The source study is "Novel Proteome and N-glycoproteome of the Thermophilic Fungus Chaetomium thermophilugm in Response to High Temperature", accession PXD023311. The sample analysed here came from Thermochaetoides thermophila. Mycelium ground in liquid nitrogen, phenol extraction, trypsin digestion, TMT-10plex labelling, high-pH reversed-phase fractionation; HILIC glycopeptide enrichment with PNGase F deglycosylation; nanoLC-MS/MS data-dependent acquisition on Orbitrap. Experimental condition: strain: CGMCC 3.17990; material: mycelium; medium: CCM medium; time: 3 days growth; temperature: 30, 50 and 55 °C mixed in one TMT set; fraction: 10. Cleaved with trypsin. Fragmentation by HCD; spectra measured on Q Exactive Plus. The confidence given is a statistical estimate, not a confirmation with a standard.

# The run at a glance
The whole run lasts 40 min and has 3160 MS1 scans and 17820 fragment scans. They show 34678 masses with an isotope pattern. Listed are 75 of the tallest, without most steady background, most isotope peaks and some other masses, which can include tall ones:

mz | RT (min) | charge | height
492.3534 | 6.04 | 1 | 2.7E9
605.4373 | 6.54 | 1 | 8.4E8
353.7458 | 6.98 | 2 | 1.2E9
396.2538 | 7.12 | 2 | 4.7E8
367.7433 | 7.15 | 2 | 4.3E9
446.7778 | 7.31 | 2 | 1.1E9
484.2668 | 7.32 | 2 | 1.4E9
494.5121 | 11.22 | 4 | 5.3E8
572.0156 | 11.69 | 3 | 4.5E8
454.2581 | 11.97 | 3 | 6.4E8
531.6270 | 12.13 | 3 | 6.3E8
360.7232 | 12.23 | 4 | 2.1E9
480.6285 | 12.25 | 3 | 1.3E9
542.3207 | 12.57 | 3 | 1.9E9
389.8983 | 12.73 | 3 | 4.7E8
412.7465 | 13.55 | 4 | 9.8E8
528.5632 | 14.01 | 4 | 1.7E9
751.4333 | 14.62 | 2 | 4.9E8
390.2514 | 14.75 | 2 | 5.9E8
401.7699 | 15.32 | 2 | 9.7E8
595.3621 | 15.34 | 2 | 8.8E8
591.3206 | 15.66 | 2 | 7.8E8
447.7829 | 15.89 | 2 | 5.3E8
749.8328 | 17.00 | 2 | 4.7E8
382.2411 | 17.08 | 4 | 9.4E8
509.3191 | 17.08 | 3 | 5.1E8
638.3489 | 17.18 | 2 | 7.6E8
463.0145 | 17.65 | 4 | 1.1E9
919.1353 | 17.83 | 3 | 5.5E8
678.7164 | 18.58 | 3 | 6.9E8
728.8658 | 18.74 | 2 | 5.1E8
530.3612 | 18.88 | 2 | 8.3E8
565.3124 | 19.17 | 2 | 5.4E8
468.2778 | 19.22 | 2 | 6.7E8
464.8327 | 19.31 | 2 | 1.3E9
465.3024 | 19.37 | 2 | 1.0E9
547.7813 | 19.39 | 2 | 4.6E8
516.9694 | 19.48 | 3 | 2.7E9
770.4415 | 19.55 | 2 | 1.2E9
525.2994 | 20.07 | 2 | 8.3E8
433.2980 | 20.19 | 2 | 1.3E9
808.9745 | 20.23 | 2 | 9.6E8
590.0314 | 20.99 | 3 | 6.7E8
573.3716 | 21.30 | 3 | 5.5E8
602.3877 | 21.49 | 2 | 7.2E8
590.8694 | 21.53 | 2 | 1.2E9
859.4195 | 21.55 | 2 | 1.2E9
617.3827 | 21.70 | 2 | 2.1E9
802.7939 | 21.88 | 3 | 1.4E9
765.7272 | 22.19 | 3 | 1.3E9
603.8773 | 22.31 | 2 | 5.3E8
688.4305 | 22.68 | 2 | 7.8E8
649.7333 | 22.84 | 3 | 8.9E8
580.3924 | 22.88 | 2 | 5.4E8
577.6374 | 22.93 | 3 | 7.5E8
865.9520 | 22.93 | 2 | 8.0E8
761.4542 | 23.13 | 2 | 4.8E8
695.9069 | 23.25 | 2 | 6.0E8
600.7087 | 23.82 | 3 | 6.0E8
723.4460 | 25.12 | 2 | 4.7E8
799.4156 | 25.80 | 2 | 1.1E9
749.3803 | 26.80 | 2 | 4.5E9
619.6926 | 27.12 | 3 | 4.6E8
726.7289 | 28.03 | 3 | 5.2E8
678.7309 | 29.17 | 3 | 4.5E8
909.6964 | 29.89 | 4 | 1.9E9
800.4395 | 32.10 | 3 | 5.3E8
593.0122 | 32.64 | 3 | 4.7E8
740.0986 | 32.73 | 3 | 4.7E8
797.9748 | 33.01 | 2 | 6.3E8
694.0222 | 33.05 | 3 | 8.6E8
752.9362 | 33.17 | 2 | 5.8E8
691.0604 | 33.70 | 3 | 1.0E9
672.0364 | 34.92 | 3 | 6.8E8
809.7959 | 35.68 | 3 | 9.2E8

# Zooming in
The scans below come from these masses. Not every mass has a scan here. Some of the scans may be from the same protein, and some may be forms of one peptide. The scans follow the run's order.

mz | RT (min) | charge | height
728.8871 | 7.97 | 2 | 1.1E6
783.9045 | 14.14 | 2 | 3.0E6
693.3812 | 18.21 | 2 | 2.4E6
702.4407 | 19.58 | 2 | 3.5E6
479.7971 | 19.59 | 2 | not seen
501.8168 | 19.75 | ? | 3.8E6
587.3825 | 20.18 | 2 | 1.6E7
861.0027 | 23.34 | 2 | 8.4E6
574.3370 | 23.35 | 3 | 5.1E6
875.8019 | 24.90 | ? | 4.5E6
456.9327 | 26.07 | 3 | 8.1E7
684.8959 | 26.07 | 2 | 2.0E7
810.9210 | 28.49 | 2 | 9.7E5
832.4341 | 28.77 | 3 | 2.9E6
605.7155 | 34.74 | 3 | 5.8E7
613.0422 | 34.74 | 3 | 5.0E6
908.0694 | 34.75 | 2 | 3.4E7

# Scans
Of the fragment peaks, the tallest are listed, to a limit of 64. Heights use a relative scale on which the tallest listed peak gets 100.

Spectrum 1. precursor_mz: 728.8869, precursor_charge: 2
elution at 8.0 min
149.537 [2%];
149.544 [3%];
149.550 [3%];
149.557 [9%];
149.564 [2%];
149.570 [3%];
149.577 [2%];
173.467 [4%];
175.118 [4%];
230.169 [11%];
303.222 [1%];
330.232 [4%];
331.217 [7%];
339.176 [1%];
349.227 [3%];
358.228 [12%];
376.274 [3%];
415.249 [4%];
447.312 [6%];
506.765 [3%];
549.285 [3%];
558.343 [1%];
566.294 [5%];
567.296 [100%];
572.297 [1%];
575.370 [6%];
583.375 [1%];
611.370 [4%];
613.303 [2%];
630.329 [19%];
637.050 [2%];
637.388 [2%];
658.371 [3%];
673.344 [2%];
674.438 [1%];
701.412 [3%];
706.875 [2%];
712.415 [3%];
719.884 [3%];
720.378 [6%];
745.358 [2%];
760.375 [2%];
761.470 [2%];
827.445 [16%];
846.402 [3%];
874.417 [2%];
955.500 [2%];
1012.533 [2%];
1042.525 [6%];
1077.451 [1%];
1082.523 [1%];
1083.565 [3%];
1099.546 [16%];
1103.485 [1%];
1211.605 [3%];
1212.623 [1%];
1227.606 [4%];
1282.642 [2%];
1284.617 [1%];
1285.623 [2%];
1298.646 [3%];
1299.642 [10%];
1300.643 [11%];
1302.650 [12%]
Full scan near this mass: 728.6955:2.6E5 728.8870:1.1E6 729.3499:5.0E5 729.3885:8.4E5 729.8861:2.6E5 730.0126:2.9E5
Fragment matches:
y1 175.118
intact tag 230.169
a1 330.232
b1 358.228
b2 415.249
a4 583.375
b4 611.370
y6-NH3 613.303
y6 630.329
b5 712.415
prec-H2O²⁺ 719.884
prec-NH3²⁺ 720.378
y7 745.358
b6 827.445
y8 846.402
b7 955.500
b8 1012.533
y10 1042.525
y11-NH3 1082.523
b9 1083.565
y11 1099.546
b10 1211.605
b11 1282.642
Top candidate: [TMT6plex]-QGPVTDQGAQAR
Chance of being right: 99%

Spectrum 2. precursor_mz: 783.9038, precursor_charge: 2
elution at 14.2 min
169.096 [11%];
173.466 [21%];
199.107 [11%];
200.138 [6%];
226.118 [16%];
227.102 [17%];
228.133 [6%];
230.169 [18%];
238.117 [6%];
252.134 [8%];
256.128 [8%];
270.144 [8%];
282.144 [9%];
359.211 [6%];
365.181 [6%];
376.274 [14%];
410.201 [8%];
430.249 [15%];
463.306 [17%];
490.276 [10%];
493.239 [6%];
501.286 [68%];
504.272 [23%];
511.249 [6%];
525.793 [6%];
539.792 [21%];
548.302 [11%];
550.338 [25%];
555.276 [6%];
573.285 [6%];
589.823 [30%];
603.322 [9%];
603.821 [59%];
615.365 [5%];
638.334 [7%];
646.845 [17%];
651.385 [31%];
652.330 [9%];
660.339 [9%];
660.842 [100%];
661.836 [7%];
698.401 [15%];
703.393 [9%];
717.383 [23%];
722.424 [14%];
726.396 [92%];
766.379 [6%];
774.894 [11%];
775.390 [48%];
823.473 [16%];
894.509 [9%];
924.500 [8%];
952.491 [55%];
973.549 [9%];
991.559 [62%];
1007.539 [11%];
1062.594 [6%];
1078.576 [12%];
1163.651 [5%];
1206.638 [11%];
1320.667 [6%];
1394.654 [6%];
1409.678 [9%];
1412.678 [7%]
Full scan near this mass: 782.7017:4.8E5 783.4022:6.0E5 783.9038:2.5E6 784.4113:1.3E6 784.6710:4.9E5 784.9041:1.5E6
Fragment matches:
intact tag 230.169
b4²⁺ 504.272
b5²⁺ 539.792
b6²⁺ 603.821
b7-NH3²⁺ 652.330
b7²⁺ 660.842
b8²⁺ 717.383
prec-H2O²⁺ 774.894
prec-NH3²⁺ 775.390
b4 1007.539
b5 1078.576
b6 1206.638
b7 1320.667
Top candidate: [TMT6plex]-K[TMT6plex]MC[Carbamidomethyl]EAQNLD
Chance of being right: 90%

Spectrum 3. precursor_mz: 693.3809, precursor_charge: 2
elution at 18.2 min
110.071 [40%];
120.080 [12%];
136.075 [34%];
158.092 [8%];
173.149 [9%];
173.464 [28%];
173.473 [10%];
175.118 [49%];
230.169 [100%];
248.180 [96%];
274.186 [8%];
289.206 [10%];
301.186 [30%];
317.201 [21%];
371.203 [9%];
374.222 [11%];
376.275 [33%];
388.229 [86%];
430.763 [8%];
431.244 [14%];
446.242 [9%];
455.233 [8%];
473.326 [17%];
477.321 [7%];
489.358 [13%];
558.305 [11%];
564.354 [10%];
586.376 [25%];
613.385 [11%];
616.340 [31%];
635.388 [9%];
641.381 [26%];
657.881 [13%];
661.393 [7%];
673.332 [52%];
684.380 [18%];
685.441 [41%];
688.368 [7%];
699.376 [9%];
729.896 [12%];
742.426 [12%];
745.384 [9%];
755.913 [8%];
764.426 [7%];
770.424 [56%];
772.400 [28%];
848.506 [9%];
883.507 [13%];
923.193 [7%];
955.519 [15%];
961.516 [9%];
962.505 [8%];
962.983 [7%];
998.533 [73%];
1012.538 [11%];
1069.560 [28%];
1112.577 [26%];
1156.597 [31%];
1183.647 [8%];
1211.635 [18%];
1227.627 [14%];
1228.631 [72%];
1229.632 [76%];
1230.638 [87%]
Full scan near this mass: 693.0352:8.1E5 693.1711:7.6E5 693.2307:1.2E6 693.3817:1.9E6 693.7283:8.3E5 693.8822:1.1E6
Fragment matches:
y1-NH3 158.092
y1 175.118
intact tag 230.169
y2 274.186
a1 289.206
b1 317.201
y3-NH3 371.203
b2 374.222
y3 388.229
b3 431.244
a5 613.385
y5 616.340
b5 641.381
prec-H2O²⁺ 684.380
a6 742.426
y6 745.384
b6 770.424
b7 883.507
y8 955.519
b8 998.533
y9 1012.538
y10 1069.560
b9 1112.577
a10 1183.647
b10 1211.635
Top candidate: [TMT6plex]-SGGPIELDNVR
Chance of being right: 99%

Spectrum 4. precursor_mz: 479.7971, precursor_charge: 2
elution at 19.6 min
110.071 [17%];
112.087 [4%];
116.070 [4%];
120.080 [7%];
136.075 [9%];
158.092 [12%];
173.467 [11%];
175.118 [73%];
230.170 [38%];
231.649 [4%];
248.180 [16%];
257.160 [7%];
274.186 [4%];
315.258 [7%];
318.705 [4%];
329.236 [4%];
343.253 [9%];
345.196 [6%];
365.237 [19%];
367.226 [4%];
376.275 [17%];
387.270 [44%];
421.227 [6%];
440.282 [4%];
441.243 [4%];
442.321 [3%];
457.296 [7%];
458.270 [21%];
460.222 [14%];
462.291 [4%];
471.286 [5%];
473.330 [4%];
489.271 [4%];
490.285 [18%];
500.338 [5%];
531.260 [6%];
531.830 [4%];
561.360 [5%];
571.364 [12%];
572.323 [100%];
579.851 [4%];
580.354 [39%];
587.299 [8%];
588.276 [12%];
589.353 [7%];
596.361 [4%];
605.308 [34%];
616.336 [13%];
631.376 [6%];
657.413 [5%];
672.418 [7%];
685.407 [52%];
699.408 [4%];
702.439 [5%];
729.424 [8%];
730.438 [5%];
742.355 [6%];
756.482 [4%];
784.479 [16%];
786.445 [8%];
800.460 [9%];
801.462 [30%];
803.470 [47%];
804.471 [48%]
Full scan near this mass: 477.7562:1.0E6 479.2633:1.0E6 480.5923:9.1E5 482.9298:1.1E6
Fragment matches: none made
Top candidate: no reliable match

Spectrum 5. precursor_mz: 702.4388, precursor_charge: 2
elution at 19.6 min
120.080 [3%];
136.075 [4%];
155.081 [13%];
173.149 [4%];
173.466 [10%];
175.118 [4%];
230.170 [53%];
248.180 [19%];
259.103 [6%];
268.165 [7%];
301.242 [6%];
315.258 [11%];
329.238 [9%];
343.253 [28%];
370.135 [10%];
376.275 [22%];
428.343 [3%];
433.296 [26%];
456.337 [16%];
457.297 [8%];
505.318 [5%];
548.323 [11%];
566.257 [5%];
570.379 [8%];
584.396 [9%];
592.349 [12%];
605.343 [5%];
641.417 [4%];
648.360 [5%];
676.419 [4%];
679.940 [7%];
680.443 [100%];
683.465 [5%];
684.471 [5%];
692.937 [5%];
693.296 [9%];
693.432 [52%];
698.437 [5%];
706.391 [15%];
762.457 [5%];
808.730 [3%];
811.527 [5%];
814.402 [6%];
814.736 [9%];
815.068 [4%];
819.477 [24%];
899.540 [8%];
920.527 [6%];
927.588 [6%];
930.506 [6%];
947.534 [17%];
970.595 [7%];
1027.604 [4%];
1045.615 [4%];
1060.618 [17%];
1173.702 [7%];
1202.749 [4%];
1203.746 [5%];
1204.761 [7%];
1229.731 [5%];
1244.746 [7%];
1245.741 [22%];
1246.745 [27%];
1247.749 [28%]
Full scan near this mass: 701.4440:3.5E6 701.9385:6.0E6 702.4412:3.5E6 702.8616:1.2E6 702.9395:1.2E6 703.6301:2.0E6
Fragment matches:
intact tag 230.170
a1 315.258
b1 343.253
y1 376.275
a2 428.343
b2 456.337
y2 505.318
b3 584.396
y3 592.349
b4 641.417
prec-H2O²⁺ 692.937
b5 698.437
y5 762.457
b6 811.527
y6 819.477
y7-NH3 930.506
y7 947.534
b8 1027.604
y8 1060.618
Top candidate: [TMT6plex]-LIQGGISEK[TMT6plex] at M+1
Chance of being right: 99%

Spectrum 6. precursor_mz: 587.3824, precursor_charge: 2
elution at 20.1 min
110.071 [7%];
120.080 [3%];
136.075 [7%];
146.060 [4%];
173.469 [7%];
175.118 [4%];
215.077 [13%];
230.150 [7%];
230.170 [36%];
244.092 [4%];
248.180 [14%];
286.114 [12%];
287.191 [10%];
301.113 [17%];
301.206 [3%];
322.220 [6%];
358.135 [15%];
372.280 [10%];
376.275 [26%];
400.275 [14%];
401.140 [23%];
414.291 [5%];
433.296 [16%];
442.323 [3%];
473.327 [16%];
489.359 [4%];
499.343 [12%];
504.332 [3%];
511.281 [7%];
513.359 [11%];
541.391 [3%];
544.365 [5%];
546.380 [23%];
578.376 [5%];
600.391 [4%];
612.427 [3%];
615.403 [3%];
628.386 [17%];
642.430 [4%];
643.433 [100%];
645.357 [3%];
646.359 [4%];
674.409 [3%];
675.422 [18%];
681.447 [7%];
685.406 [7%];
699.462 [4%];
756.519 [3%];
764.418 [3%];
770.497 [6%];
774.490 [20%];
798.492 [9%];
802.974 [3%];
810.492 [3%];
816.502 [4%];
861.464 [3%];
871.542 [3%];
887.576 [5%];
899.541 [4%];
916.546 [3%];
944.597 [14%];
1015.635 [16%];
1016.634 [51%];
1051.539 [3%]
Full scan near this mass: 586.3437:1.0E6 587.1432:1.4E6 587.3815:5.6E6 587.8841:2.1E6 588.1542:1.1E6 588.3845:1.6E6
Fragment matches:
intact tag 230.170
b1 287.191
a2 372.280
y1 376.275
b2 400.275
y2 489.359
b3 499.343
y3 546.380
prec-H2O²⁺ 578.376
a4 600.391
b4 628.386
y4 675.422
b5 685.406
a6 770.497
y5 774.490
b6 798.492
y6 887.576
Top candidate: [TMT6plex]-GIVEGLK[TMT6plex]
Chance of being right: 99%

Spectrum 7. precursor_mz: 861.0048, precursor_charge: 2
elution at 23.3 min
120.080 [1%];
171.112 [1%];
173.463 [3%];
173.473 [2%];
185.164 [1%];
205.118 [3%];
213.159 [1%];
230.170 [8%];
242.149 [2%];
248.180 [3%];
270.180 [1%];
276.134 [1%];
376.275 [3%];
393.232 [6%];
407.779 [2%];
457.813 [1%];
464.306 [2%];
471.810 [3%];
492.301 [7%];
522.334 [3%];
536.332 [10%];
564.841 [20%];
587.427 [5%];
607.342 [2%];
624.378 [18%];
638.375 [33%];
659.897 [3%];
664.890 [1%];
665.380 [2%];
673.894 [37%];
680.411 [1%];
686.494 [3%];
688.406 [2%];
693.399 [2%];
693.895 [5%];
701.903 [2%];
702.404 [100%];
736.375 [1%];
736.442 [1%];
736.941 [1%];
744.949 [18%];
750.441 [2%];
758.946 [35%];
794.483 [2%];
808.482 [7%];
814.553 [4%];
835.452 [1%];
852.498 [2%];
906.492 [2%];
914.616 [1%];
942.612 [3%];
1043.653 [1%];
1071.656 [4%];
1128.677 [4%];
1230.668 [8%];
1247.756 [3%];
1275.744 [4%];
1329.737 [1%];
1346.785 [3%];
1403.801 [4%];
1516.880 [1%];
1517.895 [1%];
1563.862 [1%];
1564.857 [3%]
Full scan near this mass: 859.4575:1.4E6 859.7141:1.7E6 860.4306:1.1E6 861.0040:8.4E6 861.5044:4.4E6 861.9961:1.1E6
Fragment matches:
immonium F 120.080
internal-GL 171.112
internal-LV-CO 185.164
y2 205.118
internal-LV 213.159
intact tag 230.170
internal-AGL 242.149
internal-GLV 270.180
internal-GFA 276.134
b6²⁺ 564.841
b1 587.427
b7²⁺ 638.375
b8-H2O²⁺ 664.890
b8-NH3²⁺ 665.380
b8²⁺ 673.894
b2 686.494
b9-H2O²⁺ 693.399
b9-NH3²⁺ 693.895
b9²⁺ 702.404
b10²⁺ 758.946
b11²⁺ 808.482
b3 814.553
a4 914.616
b4 942.612
a5 1043.653
b5 1071.656
b6 1128.677
a7 1247.756
b7 1275.744
b8 1346.785
b9 1403.801
b10 1516.880
b10 iso1 1517.895
Top candidate: [TMT6plex]-K[TMT6plex]VQQEGFAGLVS
Chance of being right: 99%

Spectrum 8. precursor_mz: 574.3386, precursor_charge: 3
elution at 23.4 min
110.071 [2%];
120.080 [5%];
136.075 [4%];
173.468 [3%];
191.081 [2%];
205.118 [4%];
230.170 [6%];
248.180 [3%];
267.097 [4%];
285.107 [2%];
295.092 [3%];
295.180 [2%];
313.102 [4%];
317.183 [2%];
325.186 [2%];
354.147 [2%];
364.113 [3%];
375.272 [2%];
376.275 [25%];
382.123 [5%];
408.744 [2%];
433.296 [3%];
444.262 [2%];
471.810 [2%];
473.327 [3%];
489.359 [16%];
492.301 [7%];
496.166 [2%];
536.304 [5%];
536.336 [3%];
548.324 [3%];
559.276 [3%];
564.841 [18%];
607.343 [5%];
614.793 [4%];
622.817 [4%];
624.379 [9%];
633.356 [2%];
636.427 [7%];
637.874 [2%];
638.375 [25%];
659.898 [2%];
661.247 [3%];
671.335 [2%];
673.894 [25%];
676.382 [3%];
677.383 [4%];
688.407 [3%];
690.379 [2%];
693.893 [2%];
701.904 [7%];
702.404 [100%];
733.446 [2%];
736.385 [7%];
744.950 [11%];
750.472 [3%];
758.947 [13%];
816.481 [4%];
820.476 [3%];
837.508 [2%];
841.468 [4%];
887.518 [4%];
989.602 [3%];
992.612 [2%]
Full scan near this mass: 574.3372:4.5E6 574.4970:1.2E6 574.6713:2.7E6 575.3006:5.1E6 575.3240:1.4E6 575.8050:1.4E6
Same neutral mass as scan 7, at another charge and at about the same time. Shared peaks include that scan's b6²⁺, b7²⁺, b8²⁺, b9²⁺, b10²⁺ and y2.
Fragment matches:
immonium F 120.080
y2 205.118
intact tag 230.170
b4²⁺ 471.810
b5²⁺ 536.336
b6²⁺ 564.841
b7²⁺ 638.375
b8²⁺ 673.894
b9-NH3²⁺ 693.893
b9²⁺ 702.404
b10²⁺ 758.947
Top candidate: [TMT6plex]-K[TMT6plex]VQQEGFAGLVS
Chance of being right: 99%

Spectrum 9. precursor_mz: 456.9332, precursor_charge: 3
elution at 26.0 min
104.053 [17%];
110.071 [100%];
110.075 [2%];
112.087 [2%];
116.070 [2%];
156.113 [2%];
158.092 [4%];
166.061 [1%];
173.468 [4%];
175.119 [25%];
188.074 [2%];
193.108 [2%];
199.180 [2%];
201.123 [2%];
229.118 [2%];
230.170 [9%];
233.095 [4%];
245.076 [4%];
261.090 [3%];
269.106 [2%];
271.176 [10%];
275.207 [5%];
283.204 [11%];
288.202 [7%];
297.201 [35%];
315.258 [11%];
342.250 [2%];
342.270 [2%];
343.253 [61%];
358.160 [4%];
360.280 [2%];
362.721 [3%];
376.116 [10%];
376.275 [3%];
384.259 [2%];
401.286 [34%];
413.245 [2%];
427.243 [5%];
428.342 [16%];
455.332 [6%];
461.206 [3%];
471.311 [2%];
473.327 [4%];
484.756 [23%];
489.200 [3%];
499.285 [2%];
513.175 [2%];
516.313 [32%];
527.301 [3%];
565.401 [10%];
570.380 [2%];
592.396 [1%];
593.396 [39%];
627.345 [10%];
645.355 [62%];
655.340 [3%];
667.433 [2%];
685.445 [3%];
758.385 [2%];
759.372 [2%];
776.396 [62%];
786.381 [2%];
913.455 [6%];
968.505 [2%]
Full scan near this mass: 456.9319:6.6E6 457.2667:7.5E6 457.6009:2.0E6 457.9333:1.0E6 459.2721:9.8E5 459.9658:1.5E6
Fragment matches:
immonium M 104.053
immonium H 110.071
immonium R-NH3 112.087
y1-NH3 158.092
y1 175.119
internal-DI-CO 201.123
internal-DI 229.118
intact tag 230.170
internal-ME-CO 233.095
internal-ED 245.076
internal-ME 261.090
internal-HM 269.106
y2-NH3 271.176
y2 288.202
b3²⁺ 297.201
a1 315.258
b1 343.253
internal-EDI 358.160
b4²⁺ 362.721
internal-MED 376.116
y3-NH3 384.259
y3 401.286
b5²⁺ 427.243
a2 428.342
b6²⁺ 484.756
internal-MEDI 489.200
y4-NH3 499.285
internal-HMED 513.175
y4 516.313
a3 565.401
b3 593.396
y5-H2O 627.345
y5 645.355
y6-H2O 758.385
y6-NH3 759.372
y6 776.396
y7 913.455
b6 968.505
Top candidate: [TMT6plex]-LIHMEDILR
Chance of being right: 99%

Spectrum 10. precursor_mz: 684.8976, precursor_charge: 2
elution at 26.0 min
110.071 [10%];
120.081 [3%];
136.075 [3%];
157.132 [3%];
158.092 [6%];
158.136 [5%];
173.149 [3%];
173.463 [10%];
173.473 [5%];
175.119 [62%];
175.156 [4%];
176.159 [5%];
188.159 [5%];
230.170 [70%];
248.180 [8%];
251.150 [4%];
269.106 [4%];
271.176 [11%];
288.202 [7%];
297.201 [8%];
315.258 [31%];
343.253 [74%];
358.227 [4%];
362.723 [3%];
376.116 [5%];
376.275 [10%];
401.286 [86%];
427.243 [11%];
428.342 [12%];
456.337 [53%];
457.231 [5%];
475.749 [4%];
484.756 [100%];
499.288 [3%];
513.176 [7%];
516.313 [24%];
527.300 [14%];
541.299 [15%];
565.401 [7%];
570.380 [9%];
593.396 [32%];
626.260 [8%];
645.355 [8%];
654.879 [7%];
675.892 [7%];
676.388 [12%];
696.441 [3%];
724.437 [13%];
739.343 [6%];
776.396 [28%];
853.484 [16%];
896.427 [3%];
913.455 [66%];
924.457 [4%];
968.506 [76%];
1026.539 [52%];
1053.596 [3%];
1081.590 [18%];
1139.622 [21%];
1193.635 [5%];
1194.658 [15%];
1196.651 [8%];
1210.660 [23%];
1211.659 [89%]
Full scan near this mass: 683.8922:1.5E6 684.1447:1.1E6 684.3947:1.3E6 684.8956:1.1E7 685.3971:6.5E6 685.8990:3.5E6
The same neutral mass as scan 9, at another charge and at about the same time. Recurring here: that scan's b6²⁺, y1, y2, y3, y4, y5, y6 and y7.
Fragment matches:
immonium H 110.071
y1-NH3 158.092
y1 175.119
intact tag 230.170
internal-IH 251.150
internal-HM 269.106
y2-NH3 271.176
y2 288.202
a1 315.258
b1 343.253
b4²⁺ 362.723
internal-MED 376.116
y3 401.286
b5²⁺ 427.243
a2 428.342
b2 456.337
y7²⁺ 457.231
b6-H2O²⁺ 475.749
b6²⁺ 484.756
y4-NH3 499.288
internal-HMED 513.176
y4 516.313
b7²⁺ 541.299
a3 565.401
b3 593.396
y5 645.355
prec-H2O²⁺ 675.892
prec-NH3²⁺ 676.388
a4 696.441
b4 724.437
y6 776.396
b5 853.484
y7-NH3 896.427
y7 913.455
b6 968.506
y8 1026.539
a7 1053.596
b7 1081.590
Top candidate: [TMT6plex]-LIHMEDILR
Chance of being right: 99%

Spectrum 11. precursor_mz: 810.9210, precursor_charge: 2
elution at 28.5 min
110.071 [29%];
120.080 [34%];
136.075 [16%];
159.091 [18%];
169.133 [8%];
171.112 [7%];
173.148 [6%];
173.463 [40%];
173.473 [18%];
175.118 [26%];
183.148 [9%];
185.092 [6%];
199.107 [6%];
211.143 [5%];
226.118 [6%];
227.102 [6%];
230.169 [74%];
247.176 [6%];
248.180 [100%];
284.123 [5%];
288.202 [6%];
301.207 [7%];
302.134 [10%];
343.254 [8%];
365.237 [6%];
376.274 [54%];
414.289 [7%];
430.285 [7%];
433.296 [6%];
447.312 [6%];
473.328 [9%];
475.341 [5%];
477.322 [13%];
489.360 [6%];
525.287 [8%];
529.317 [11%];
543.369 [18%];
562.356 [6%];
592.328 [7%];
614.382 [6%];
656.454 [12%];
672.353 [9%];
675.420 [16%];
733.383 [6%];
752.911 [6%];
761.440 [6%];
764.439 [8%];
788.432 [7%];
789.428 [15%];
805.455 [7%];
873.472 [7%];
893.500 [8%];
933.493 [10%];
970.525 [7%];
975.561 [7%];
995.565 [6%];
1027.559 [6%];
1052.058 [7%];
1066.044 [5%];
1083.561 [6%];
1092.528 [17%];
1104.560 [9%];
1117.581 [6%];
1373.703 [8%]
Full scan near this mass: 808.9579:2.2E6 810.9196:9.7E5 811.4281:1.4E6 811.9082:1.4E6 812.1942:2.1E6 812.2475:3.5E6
Fragment matches:
y1 175.118
intact tag 230.169
y2 288.202
b1 301.207
b2 414.289
b3 529.317
y7 733.383
y10 1092.528
Top candidate: [TMT6plex]-AIDLMDEAASSLR
Chance of being right: 90%

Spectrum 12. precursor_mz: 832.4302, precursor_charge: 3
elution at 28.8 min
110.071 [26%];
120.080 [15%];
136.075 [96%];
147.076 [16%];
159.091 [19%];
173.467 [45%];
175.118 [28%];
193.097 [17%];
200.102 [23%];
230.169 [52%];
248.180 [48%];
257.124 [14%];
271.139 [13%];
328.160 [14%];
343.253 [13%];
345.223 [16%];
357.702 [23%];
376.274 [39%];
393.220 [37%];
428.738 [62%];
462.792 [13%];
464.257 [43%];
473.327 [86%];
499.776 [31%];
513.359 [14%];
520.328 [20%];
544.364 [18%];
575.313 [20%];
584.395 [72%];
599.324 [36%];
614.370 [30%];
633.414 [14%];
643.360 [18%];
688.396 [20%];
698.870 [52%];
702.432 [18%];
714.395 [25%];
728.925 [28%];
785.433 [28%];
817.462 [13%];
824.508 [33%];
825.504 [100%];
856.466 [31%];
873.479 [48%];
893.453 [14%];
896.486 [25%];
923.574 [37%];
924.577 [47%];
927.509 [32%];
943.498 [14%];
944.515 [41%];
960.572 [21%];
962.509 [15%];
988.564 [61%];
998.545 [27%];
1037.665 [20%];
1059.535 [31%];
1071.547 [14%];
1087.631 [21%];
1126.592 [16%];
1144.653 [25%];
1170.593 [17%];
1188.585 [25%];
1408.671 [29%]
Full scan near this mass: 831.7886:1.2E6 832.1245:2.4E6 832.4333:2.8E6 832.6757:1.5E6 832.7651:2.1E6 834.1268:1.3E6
Fragment matches:
immonium Y 136.075
y1 175.118
intact tag 230.169
internal-AGQ 257.124
b1 343.253
y3 345.223
b3 513.359
y5 575.313
b4 584.395
y6 688.396
b7 825.504
y8 873.479
y9 944.515
a8 960.572
b8 988.564
y10 1059.535
b9 1087.631
b10 1144.653
y11 1188.585
y13 1408.671
Top candidate: [TMT6plex]-LIGAPSGYVGYEDAGQLTEAVR
Chance of being right: 90%

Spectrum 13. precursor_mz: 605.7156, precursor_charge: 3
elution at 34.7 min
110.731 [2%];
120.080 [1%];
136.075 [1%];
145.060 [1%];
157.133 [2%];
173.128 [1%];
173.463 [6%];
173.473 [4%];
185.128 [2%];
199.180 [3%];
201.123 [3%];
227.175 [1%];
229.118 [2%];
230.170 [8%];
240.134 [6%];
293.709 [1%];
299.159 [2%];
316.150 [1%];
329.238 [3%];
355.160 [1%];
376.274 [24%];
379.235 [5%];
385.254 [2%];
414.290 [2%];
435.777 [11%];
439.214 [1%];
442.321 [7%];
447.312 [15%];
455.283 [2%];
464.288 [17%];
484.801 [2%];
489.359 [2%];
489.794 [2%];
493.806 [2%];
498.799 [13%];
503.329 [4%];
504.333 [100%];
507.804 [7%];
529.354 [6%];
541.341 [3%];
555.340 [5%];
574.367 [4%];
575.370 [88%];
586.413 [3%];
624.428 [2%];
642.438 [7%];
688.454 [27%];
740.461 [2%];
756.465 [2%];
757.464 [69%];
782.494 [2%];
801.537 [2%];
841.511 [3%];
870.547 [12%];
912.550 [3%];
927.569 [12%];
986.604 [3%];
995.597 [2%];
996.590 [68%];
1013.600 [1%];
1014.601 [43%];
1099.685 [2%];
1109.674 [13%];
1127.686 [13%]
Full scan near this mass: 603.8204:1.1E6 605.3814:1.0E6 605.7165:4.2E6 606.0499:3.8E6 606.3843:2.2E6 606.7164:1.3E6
Fragment matches:
internal-GS 145.060
internal-IA-CO 157.133
internal-IS-CO 173.128
internal-IA 185.128
internal-LI-CO 199.180
internal-IS 201.123
internal-LI 227.175
internal-LD 229.118
intact tag 230.170
internal-SLD 316.150
b1 329.238
y1 376.274
b2 442.321
y2 447.312
y3 504.333
b3 529.354
y4 575.370
b4-H2O 624.428
b4 642.438
y5 688.454
b5 757.464
y6 801.537
b6 870.547
b7 927.569
a8 986.604
b8-H2O 996.590
b8 1014.601
a9 1099.685
b9-H2O 1109.674
b9 1127.686
Top candidate: [TMT6plex]-VISLDLGSLIAGAK[TMT6plex]
Chance of being right: 99%

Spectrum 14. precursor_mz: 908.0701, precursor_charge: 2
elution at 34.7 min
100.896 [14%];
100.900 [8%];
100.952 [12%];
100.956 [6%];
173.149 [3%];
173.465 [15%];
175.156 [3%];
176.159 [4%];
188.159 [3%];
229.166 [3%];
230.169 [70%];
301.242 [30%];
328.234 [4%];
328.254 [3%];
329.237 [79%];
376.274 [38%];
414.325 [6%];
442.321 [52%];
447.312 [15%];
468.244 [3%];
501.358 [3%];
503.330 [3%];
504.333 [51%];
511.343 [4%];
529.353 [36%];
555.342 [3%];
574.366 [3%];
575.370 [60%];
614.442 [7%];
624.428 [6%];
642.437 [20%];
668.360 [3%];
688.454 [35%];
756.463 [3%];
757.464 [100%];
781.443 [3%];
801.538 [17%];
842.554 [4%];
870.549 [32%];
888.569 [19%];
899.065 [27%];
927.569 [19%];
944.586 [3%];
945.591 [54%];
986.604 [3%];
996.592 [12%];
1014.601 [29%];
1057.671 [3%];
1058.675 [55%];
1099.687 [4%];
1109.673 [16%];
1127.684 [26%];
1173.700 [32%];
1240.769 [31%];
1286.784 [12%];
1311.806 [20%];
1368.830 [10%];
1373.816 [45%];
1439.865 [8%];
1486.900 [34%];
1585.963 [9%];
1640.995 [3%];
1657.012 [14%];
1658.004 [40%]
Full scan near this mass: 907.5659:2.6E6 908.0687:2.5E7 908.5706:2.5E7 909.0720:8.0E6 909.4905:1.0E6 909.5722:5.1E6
The same neutral mass as scan 13, at another charge and at about the same time. Shared peaks include that scan's b8, b9, y1, y2, y3, y4, y5 and y6.
Fragment matches:
intact tag 230.169
a1 301.242
b1 329.237
y1 376.274
a2 414.325
b2 442.321
y2 447.312
a3 501.358
y3 504.333
b3-H2O 511.343
b3 529.353
y4 575.370
a4 614.442
b4-H2O 624.428
b4 642.437
y5 688.454
b5 757.464
y6 801.538
a6 842.554
b6 870.549
y7 888.569
prec-H2O²⁺ 899.065
b7 927.569
y8 945.591
a8 986.604
b8-H2O 996.592
b8 1014.601
y9 1058.675
a9 1099.687
b9-H2O 1109.673
b9 1127.684
y10 1173.700
b10 1240.769
y11 1286.784
b11 1311.806
b12 1368.830
y12 1373.816
b13 1439.865
y13 1486.900
Top candidate: [TMT6plex]-VISLDLGSLIAGAK[TMT6plex]
Chance of being right: 99%

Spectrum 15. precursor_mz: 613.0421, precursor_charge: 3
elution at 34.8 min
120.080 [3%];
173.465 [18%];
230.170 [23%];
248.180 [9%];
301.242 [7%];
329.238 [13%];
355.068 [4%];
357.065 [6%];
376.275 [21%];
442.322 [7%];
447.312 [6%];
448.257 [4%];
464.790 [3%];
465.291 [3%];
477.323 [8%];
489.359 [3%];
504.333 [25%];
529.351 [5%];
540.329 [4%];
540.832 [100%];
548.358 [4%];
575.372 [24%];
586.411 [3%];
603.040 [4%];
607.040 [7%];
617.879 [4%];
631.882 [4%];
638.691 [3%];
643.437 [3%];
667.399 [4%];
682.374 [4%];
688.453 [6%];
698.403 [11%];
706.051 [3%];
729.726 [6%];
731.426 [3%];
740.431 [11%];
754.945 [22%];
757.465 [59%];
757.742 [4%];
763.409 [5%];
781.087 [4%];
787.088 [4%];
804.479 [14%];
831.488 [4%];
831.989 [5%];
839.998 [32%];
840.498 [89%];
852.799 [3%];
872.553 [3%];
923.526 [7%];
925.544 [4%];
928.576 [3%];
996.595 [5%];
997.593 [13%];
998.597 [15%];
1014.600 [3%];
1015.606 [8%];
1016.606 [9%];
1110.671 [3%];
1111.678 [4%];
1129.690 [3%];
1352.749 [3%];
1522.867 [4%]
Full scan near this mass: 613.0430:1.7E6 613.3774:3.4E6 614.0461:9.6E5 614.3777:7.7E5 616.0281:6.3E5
Fragment matches: none made
Top candidate: unassigned

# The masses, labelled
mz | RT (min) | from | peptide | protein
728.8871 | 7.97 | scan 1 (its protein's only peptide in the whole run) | [TMT6plex]-QGPVTDQGAQAR | Uncharacterized protein (G0RYG7) (rests on one peptide)
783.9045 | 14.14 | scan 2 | [TMT6plex]-K[TMT6plex]MC[Carbamidomethyl]EAQNLD | Uncharacterized protein (G0SG01)
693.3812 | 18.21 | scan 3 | [TMT6plex]-SGGPIELDNVR | Uncharacterized protein (G0SG01)
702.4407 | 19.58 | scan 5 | [TMT6plex]-LIQGGISEK[TMT6plex] at M+1 | Uncharacterized protein (G0SG01)
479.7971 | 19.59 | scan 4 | no label | -
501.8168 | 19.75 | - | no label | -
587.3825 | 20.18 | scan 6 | [TMT6plex]-GIVEGLK[TMT6plex] | Carbohydrate kinase PfkB domain-containing protein (G0SGB9)
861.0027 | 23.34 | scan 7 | [TMT6plex]-K[TMT6plex]VQQEGFAGLVS | Carbohydrate kinase PfkB domain-containing protein (G0SGB9)
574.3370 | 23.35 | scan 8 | [TMT6plex]-K[TMT6plex]VQQEGFAGLVS | Carbohydrate kinase PfkB domain-containing protein (G0SGB9)
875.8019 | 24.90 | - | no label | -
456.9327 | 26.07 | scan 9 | [TMT6plex]-LIHMEDILR | Putative heat shock protein (G0SCQ6)
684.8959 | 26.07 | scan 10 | [TMT6plex]-LIHMEDILR | Putative heat shock protein (G0SCQ6)
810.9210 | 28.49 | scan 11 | [TMT6plex]-AIDLMDEAASSLR | Putative heat shock protein (G0SCQ6)
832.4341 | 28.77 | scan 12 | [TMT6plex]-LIGAPSGYVGYEDAGQLTEAVR | Putative heat shock protein (G0SCQ6)
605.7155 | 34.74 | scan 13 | [TMT6plex]-VISLDLGSLIAGAK[TMT6plex] | Putative heat shock protein (G0SCQ6)
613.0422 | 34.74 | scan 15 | no label | -
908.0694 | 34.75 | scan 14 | [TMT6plex]-VISLDLGSLIAGAK[TMT6plex] | Putative heat shock protein (G0SCQ6)

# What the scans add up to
- Scans 2, 3 and 5: 3 peptides of Uncharacterized protein (CTHT_0072760, G0SG01, Chaetomium thermophilum). These scans cover residues 178-186, 1020-1030 and 1261-1269 of its 1269 residues.
- Scans 6, 7 and 8: 2 peptides of Carbohydrate kinase PfkB domain-containing protein (CTHT_0065770, G0SGB9, Chaetomium thermophilum). These scans cover residues 80-86 and 251-262 of its 262 residues.
- Scans 9, 10, 11, 12, 13 and 14: 4 peptides of Putative heat shock protein (CTHT_0058070, G0SCQ6, Chaetomium thermophilum). These scans cover residues 159-172, 311-323, 479-487 and 566-587 of its 802 residues.